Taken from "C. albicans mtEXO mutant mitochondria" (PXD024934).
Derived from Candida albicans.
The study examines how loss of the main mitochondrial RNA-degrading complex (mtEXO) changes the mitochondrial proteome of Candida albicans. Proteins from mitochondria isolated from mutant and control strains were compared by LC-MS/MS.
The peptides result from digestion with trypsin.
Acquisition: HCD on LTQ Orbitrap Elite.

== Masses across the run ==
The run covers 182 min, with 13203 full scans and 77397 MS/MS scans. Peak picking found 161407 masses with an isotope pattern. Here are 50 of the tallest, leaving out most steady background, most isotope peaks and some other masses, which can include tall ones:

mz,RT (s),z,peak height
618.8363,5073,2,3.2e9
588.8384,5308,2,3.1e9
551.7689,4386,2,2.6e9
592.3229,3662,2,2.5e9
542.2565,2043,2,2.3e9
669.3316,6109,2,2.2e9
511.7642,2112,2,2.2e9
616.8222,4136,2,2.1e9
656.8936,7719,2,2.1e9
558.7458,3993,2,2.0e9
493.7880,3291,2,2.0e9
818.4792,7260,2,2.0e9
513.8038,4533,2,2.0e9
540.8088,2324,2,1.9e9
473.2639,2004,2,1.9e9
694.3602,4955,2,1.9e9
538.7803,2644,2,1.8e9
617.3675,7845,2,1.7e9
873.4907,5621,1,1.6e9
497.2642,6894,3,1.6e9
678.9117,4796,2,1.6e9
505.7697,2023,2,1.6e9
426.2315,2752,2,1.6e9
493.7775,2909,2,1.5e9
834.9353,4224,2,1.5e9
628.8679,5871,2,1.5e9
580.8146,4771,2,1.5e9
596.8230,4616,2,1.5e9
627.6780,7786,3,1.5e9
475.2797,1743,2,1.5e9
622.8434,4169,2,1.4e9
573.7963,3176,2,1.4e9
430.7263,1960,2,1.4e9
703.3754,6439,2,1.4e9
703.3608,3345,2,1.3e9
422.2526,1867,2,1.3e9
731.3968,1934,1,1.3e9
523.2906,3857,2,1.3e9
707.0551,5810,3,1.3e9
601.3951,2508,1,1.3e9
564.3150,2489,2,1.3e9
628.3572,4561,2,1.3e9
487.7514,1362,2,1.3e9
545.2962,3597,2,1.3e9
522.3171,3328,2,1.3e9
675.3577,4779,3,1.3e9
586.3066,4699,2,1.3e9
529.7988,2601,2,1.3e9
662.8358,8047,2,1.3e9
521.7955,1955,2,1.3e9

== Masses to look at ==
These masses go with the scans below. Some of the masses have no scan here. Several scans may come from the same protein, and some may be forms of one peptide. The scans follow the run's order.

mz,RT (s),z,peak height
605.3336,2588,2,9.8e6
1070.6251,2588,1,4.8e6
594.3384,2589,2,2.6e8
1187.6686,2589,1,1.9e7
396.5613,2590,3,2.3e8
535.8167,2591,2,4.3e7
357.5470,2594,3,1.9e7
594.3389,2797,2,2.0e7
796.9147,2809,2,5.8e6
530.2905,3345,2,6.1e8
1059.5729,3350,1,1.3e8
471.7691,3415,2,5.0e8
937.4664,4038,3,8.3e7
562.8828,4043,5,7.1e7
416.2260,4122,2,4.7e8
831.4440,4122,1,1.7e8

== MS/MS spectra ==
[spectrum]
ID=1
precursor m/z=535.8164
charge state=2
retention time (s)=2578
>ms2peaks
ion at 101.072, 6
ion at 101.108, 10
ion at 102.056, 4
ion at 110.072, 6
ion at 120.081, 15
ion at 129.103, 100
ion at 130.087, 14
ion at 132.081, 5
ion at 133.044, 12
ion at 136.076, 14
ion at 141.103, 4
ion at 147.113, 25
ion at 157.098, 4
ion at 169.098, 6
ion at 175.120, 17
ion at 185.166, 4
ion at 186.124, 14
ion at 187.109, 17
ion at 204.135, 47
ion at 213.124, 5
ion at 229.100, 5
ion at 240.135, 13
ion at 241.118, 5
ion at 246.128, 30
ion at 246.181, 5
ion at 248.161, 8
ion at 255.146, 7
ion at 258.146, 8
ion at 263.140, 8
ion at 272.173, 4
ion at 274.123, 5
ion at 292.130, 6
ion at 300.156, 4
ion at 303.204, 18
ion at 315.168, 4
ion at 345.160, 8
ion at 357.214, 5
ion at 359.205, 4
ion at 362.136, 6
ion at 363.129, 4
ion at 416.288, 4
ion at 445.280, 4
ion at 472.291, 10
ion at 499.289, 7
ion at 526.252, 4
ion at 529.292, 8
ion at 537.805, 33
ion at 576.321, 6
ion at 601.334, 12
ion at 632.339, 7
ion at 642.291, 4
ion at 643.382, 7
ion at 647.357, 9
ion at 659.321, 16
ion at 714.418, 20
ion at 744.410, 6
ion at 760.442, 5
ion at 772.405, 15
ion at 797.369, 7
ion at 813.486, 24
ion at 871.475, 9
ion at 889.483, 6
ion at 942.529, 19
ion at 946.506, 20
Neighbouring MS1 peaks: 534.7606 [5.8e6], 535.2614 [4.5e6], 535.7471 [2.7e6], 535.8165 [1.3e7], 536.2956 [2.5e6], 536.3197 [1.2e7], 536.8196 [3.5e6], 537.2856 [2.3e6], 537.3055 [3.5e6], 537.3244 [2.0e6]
Fragment annotation: 175.120 y1+; 272.173 y2+; 359.205 y3+; 472.291 y4+; 601.334 y5+; 714.418 y6+; 813.486 y7+; 942.529 y8+; 258.146 b2+; 357.214 b3+; 255.146 y2-NH3+; 240.135 b2-H2O+; 241.118 b2-NH3+; 101.108 a1+; 102.056 E immonium
Assignment: KEVLELSPR
Estimated confidence: 99%
Protein: Peroxisomal catalase (CAT1, O13289)

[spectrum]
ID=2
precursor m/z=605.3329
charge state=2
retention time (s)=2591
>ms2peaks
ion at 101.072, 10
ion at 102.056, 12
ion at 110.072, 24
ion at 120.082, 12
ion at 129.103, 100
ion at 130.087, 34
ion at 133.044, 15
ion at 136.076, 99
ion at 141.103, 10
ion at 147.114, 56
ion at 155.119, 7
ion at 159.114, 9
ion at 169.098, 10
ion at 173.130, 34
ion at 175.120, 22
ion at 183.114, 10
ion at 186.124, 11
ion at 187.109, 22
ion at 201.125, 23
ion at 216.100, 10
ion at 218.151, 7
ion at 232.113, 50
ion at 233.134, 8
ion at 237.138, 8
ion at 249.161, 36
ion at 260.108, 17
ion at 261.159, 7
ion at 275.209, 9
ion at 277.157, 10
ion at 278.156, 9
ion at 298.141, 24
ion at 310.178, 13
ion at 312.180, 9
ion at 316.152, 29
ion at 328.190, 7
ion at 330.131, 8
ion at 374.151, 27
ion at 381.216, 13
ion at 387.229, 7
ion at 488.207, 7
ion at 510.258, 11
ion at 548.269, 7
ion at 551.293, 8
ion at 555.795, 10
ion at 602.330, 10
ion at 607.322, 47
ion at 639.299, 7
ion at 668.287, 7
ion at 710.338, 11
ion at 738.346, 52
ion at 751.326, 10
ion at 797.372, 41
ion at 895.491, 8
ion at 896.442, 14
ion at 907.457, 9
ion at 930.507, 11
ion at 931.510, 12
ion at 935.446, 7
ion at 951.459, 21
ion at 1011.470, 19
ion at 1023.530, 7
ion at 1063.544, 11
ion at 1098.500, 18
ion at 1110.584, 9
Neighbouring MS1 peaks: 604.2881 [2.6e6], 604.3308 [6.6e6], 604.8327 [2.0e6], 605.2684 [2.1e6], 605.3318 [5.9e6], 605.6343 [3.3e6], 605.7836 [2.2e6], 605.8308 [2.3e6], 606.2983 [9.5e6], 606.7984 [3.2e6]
Fragment annotation: 147.114 y1+; 275.209 y2+; 895.491 y8+; 1110.584 y10+; 555.795 y10++; 187.109 b2+; 751.326 b7+; 935.446 b9+; 1063.544 b10+; 129.103 y1-H2O+; 130.087 y1-NH3+; 169.098 b2-H2O+; 298.141 b3-NH3+; 159.114 a2+; 907.457 a9+; 101.072 Q immonium
Assignment: VSQDLADAIKK with a sodium ion in place of a proton (+21.982 Da); the site is not settled
Estimated confidence: 90%
Protein: Peroxisomal catalase (CAT1, O13289)

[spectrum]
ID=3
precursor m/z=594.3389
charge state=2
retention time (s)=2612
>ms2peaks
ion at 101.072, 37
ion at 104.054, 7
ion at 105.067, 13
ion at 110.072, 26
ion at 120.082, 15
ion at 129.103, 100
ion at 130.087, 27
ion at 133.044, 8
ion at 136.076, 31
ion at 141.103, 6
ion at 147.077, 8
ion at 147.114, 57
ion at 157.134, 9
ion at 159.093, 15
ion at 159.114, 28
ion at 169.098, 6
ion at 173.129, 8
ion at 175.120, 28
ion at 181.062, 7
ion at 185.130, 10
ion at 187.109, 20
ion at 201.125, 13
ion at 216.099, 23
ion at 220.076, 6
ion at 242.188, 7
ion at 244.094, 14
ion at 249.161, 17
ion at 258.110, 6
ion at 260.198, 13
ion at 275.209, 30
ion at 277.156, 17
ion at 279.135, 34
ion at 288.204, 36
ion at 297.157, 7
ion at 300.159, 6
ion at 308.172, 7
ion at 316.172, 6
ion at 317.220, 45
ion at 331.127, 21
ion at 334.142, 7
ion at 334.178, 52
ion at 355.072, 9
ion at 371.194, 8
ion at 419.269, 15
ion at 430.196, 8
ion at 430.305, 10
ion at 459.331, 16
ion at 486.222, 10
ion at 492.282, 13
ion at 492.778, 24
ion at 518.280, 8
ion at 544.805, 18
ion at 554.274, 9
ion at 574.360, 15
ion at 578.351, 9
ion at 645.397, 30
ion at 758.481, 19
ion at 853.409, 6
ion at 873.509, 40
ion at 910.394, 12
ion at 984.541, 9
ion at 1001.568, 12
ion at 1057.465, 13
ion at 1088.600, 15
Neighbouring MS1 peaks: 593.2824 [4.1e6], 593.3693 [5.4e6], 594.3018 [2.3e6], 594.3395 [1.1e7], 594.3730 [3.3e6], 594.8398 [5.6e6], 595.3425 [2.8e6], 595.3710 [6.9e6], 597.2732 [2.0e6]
Against scan 2, the neutral mass is about 21.99 Da lighter. Shared peaks include that scan's b2+, y1+ and y2+. Shifted by that mass, divided by the ion's charge: that scan's y8+ to 873.509, y10+ to 1088.600, y10++ to 544.805.
Fragment annotation: 147.114 y1+; 275.209 y2+; 459.331 y4+; 574.360 y5+; 645.397 y6+; 758.481 y7+; 873.509 y8+; 1001.568 y9+; 1088.600 y10+; 544.805 y10++; 187.109 b2+; 430.196 b4+; 129.103 y1-H2O+; 130.087 y1-NH3+; 984.541 y9-NH3+; 492.282 y9-H2O++; 492.778 y9-NH3++; 169.098 b2-H2O+; 297.157 b3-H2O+; 159.114 a2+; 258.110 internal ADA; 300.159 internal DLA; 331.127 internal SQD; 371.194 internal LADA; 101.072 Q immonium
Assignment: VSQDLADAIKK
Estimated confidence: 99%
Protein: Peroxisomal catalase (CAT1, O13289)

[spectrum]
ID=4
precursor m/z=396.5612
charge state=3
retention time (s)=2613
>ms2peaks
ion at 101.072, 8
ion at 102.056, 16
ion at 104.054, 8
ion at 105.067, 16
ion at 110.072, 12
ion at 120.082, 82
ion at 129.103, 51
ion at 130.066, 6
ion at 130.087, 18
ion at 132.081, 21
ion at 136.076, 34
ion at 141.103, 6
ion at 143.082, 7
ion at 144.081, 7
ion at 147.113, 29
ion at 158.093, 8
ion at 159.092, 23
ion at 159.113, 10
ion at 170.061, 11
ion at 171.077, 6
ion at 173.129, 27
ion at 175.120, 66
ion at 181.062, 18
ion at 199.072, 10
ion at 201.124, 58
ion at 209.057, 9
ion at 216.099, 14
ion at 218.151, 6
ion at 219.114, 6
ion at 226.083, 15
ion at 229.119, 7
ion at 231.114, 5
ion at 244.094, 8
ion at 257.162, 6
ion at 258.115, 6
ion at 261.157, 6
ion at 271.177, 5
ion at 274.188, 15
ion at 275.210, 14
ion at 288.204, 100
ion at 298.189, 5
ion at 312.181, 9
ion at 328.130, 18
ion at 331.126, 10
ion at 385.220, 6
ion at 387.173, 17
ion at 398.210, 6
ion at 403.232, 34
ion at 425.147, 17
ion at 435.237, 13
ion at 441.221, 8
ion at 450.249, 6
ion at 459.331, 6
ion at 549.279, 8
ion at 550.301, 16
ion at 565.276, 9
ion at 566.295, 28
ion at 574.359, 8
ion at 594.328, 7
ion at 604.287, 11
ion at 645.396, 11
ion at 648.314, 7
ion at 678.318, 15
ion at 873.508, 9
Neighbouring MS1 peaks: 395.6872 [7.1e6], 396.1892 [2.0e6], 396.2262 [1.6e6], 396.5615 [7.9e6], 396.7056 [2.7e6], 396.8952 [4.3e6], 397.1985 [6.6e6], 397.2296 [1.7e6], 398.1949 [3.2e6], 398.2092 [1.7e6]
The same neutral mass as scan 3, in a different charge state and at about the same time. The peaks in common include scan 3's y1+, y2+, y4+, y5+, y6+ and y8+.
Fragment annotation: 147.113 y1+; 275.210 y2+; 459.331 y4+; 574.359 y5+; 645.396 y6+; 873.508 y8+; 129.103 y1-H2O+; 130.087 y1-NH3+; 159.113 a2+; 101.072 Q immonium
Assignment: VSQDLADAIKK
Estimated confidence: 90%
Protein: Peroxisomal catalase (CAT1, O13289)

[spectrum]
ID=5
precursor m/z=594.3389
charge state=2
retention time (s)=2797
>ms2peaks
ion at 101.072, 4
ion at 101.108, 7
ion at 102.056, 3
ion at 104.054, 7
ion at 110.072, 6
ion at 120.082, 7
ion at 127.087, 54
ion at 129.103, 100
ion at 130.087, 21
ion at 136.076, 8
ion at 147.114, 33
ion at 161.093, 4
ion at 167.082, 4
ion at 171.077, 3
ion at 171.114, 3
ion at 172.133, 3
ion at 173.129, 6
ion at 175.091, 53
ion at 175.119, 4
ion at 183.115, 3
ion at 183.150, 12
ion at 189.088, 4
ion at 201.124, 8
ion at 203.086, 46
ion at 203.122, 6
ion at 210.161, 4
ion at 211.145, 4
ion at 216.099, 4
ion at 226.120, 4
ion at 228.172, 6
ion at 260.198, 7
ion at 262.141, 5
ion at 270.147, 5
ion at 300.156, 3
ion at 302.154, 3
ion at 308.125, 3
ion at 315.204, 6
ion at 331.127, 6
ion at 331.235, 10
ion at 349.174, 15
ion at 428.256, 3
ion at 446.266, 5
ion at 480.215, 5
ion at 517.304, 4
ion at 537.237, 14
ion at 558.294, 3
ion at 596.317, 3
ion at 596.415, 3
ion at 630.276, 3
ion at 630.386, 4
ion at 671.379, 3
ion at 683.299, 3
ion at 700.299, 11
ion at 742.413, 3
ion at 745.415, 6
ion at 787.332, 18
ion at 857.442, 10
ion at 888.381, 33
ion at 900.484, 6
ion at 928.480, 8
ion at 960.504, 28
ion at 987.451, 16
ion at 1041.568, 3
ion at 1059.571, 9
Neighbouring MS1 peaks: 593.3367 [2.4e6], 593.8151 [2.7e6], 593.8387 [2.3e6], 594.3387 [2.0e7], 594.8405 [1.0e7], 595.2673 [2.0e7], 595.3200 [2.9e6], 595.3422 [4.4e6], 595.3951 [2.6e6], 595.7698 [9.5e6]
Fragment annotation: 147.114 y1+; 260.198 y2+; 331.235 y3+; 446.266 y4+; 517.304 y5+; 630.386 y6+; 745.415 y7+; 960.504 y9+; 1059.571 y10+; 228.172 b2+; 315.204 b3+; 558.294 b5+; 671.379 b6+; 742.413 b7+; 857.442 b8+; 928.480 b9+; 1041.568 b10+; 129.103 y1-H2O+; 130.087 y1-NH3+; 428.256 y4-H2O+; 210.161 b2-H2O+; 211.145 b2-NH3+; 101.108 a1+; 900.484 a9+; 300.156 internal DLA; 331.127 internal SQD; 101.072 Q immonium
Assignment: KVSQDLADAIK
Estimated confidence: 99%
Protein: Peroxisomal catalase (CAT1, O13289)

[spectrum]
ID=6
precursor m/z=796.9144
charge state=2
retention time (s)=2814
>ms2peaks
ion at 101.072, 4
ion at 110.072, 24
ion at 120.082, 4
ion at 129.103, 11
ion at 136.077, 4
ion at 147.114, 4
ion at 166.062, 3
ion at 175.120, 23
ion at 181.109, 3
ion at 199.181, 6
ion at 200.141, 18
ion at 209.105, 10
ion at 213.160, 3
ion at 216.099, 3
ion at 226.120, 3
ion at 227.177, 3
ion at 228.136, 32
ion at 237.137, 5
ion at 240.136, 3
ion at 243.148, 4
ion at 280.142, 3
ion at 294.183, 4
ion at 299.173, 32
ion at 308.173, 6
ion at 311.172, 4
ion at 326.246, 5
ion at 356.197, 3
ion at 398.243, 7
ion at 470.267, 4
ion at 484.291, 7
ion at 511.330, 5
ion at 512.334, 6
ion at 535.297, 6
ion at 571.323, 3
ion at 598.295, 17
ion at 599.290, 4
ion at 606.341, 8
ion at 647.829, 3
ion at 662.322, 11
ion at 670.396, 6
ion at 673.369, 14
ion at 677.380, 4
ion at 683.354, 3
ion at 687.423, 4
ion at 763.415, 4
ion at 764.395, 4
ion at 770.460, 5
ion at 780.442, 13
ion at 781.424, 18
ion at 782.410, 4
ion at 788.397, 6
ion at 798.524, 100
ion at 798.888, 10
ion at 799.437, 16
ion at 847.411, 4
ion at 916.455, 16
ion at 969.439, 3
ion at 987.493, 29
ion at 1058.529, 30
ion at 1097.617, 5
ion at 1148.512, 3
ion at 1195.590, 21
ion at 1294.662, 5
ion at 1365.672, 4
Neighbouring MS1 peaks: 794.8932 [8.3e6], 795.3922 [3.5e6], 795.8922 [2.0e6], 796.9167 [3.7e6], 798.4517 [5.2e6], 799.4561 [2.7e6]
Fragment annotation: 175.120 y1+; 673.369 y6+; 788.397 y7+; 916.455 y9+; 987.493 y10+; 1058.529 y11+; 1195.590 y12+; 598.295 y12++; 1294.662 y13+; 647.829 y13++; 683.354 y14++; 228.136 b2+; 299.173 b3+; 398.243 b4+; 535.297 b5+; 606.341 b6+; 677.380 b7+; 200.141 a2+; 181.109 internal HA-CO; 209.105 internal HA; 237.137 internal VH; 280.142 internal HAA; 308.173 internal AVH; 101.072 Q immonium; 110.072 H immonium
Assignment: NIAVHAAGADAAIQDR
Estimated confidence: 99%
Protein: Peroxisomal catalase (CAT1, O13289)

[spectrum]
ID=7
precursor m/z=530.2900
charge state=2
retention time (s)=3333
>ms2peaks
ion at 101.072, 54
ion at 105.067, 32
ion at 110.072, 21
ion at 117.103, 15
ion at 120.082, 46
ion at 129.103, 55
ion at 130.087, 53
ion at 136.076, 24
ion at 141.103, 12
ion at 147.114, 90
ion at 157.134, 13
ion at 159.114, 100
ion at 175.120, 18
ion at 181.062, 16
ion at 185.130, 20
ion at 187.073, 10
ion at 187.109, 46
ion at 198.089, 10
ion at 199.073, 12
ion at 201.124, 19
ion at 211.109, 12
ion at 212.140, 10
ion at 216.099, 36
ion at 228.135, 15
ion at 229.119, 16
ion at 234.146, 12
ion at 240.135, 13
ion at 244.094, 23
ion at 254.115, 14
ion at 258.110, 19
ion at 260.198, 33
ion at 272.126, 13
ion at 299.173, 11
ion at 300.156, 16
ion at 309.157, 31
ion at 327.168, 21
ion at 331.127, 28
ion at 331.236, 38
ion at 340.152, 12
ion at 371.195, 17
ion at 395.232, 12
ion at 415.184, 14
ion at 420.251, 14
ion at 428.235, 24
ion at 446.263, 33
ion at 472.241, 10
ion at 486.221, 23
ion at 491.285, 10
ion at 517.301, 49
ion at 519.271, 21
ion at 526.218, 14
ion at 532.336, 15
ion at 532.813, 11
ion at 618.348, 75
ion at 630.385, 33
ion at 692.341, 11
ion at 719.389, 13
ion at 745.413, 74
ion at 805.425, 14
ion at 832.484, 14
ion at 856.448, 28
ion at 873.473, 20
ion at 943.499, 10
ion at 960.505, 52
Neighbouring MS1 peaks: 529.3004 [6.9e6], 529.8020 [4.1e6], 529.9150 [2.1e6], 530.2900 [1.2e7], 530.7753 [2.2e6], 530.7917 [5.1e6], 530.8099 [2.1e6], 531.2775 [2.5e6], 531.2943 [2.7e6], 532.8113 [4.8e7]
Relative to scan 4, the neutral mass is about 128.10 Da lighter. The peaks in common include that scan's y1+. Moved by the same mass: scan 4's y4+ to 331.236 (y3+ here), y5+ to 446.263 (y4+ here), y6+ to 517.301 (y5+ here), y8+ to 745.413 (y7+ here).
Fragment annotation: 147.114 y1+; 260.198 y2+; 331.236 y3+; 446.263 y4+; 517.301 y5+; 630.385 y6+; 745.413 y7+; 873.473 y8+; 960.505 y9+; 187.109 b2+; 129.103 y1-H2O+; 130.087 y1-NH3+; 856.448 y8-NH3+; 428.235 y8-H2O++; 472.241 y9-NH3++; 159.114 a2+; 157.134 internal LA-CO; 185.130 internal LA; 187.073 internal AD; 198.089 internal SQ-H2O; 201.124 internal DL-CO; 216.099 internal SQ; 229.119 internal DL; 244.094 internal QD; 258.110 internal ADA; 300.156 internal DLA; 331.127 internal SQD; 371.195 internal LADA; 415.184 internal DLAD; 101.072 Q immonium
Assignment: VSQDLADAIK
Estimated confidence: 99%
Protein: Peroxisomal catalase (CAT1, O13289)

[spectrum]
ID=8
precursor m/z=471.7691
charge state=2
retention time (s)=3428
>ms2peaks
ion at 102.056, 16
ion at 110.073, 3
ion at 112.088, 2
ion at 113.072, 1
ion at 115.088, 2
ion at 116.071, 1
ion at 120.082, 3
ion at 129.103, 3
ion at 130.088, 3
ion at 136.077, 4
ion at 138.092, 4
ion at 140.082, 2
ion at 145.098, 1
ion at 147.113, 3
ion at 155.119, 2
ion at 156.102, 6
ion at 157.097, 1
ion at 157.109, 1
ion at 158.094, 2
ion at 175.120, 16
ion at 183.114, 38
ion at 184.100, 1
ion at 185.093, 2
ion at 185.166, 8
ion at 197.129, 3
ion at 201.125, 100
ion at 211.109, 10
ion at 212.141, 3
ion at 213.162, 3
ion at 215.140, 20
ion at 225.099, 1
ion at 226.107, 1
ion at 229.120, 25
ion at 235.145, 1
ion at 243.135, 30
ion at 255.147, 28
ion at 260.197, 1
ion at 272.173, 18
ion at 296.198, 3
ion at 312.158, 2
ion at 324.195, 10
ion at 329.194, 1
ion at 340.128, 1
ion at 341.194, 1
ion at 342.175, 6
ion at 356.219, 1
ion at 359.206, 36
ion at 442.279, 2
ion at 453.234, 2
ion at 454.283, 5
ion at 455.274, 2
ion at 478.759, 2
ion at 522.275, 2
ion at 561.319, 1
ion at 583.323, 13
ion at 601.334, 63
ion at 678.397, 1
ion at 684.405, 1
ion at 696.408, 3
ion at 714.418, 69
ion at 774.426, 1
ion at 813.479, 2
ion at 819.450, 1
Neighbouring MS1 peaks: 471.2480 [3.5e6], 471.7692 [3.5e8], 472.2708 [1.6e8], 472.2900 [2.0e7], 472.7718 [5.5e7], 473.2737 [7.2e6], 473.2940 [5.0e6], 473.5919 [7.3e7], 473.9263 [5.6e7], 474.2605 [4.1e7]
Relative to scan 1, this peptide measures about 128.09 Da lighter. The peaks in common include scan 1's y1+, y2+, y3+, y5+ and y6+. Shifted by that mass: scan 1's b3+ to 229.120 (b2+ here).
Fragment annotation: 175.120 y1+; 272.173 y2+; 359.206 y3+; 601.334 y5+; 714.418 y6+; 229.120 b2+; 157.109 y1-H2O+; 158.094 y1-NH3+; 255.147 y2-NH3+; 341.194 y3-H2O+; 454.283 y4-H2O+; 583.323 y5-H2O+; 696.408 y6-H2O+; 211.109 b2-H2O+; 324.195 b3-H2O+; 453.234 b4-H2O+; 102.056 a1+; 201.125 a2+; 157.097 internal SP-CO; 185.093 internal SP; 185.166 internal VL-CO; 213.162 internal VL; 215.140 internal LE-CO; 243.135 internal LE; 356.219 internal LEL; 112.088 R-NH3 immonium
Assignment: EVLELSPR
Estimated confidence: 99%
Protein: Peroxisomal catalase (CAT1, O13289)

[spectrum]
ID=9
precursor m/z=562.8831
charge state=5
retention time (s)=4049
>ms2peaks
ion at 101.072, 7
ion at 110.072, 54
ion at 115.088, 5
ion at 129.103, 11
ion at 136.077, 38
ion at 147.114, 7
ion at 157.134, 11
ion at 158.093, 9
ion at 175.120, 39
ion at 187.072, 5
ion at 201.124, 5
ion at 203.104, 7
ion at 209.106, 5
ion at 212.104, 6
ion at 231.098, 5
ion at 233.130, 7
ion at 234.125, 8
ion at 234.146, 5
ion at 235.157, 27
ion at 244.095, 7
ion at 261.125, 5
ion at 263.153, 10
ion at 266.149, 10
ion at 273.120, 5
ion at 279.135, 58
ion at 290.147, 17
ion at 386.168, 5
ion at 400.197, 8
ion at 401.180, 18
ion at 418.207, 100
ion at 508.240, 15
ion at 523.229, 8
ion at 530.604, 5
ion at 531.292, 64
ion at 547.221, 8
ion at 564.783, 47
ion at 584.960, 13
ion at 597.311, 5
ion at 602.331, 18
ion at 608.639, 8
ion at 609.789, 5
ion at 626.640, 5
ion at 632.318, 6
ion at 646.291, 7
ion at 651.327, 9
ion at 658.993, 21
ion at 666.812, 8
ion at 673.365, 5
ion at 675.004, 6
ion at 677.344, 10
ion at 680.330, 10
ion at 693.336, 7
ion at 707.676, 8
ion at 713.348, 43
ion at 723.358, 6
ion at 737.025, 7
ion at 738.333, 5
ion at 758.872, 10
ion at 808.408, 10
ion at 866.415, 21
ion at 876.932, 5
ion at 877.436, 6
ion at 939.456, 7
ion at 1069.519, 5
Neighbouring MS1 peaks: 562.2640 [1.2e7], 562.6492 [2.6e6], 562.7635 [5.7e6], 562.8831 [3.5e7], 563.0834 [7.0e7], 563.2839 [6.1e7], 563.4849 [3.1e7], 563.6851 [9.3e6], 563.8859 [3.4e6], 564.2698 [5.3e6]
Fragment annotation: 175.120 y1+; 290.147 y2+; 418.207 y3+; 531.292 y4+; 266.149 y4++; 602.331 y5+; 673.365 y6+; 261.125 b2+; 609.789 b10++; 666.812 b11++; 723.358 b12++; 758.872 b13++; 808.408 b14++; 876.932 b15++; 584.960 b15+++; 608.639 b16+++; 632.318 b17+++; 651.327 b18+++; 675.004 b19+++; 1069.519 b20++; 713.348 b20+++; 737.025 b21+++; 158.093 y1-NH3+; 273.120 y2-NH3+; 400.197 y3-H2O+; 401.180 y3-NH3+; 939.456 b17-NH3++; 233.130 a2+; 187.072 internal AD; 209.106 internal AH; 212.104 internal PN; 244.095 internal QD; 386.168 internal QQE; 523.229 internal QQEH; 101.072 Q immonium; 110.072 H immonium; 136.077 Y immonium; 877.436 b15++ iso1
Assignment: YPNQQEHLAHNIAVHAAGADAAIQDR
Estimated confidence: 99%
Protein: Peroxisomal catalase (CAT1, O13289)

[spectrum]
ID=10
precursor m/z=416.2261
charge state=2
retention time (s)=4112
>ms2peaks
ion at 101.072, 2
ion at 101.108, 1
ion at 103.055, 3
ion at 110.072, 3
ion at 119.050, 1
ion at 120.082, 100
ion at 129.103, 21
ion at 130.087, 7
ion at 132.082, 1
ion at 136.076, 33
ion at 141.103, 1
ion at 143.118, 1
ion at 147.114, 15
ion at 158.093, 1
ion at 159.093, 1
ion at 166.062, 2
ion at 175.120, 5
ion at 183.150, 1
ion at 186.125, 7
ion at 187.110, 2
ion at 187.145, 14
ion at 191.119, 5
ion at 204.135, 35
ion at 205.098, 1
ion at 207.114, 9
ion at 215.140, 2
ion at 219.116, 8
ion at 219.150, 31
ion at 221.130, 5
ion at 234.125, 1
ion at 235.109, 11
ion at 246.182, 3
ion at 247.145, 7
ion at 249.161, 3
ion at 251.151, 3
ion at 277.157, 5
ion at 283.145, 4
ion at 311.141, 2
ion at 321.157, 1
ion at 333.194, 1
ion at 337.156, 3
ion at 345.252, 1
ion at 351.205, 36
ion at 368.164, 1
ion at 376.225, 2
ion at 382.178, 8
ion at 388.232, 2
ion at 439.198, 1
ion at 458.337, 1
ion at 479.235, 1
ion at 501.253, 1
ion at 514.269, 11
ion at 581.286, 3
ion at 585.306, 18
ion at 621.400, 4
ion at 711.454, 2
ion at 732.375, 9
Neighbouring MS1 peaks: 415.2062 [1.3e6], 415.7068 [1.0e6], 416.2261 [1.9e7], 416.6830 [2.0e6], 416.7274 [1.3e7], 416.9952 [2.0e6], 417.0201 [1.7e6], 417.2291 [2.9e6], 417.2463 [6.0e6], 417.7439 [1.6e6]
Fragment annotation: 147.114 y1+; 204.135 y2+; 351.205 y3+; 514.269 y4+; 585.306 y5+; 732.375 y6+; 247.145 b2+; 129.103 y1-H2O+; 130.087 y1-NH3+; 186.125 y2-H2O+; 187.110 y2-NH3+; 333.194 y3-H2O+; 219.150 a2+; 191.119 internal FA-CO; 205.098 internal FG; 207.114 internal AY-CO; 219.116 internal FA; 235.109 internal AY; 283.145 internal YF-CO; 311.141 internal YF; 368.164 internal YFG; 382.178 internal FAY; 439.198 internal AYFG; 101.108 K immonium; 120.082 F immonium; 136.076 Y immonium
Assignment: VFAYFGK
Estimated confidence: 99%
Protein: Peroxisomal catalase (CAT1, O13289)

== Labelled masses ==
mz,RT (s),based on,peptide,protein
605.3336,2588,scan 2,VSQDLADAIKK + a sodium ion in place of a proton (+21.982 Da) (site open),CAT1
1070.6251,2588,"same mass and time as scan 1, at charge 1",KEVLELSPR,CAT1
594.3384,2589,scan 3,VSQDLADAIKK,CAT1
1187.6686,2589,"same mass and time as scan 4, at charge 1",VSQDLADAIKK,CAT1
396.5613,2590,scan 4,VSQDLADAIKK,CAT1
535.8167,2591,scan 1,KEVLELSPR,CAT1
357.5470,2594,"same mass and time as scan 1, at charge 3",KEVLELSPR,CAT1
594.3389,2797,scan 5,KVSQDLADAIK,CAT1
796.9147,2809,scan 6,NIAVHAAGADAAIQDR,CAT1
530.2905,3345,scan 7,VSQDLADAIK,CAT1
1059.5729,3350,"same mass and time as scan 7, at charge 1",VSQDLADAIK,CAT1
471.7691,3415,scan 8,EVLELSPR,CAT1
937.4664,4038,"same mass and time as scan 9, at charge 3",YPNQQEHLAHNIAVHAAGADAAIQDR,CAT1
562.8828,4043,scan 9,YPNQQEHLAHNIAVHAAGADAAIQDR,CAT1
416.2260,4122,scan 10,VFAYFGK,CAT1
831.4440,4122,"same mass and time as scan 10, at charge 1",VFAYFGK,CAT1

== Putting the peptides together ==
- Scans 1, 2, 3, 4, 5, 6, 7, 8, 9 and 10: 8 peptides of Peroxisomal catalase (CAT1, O13289). These scans cover residues 433-484 of its 485 residues.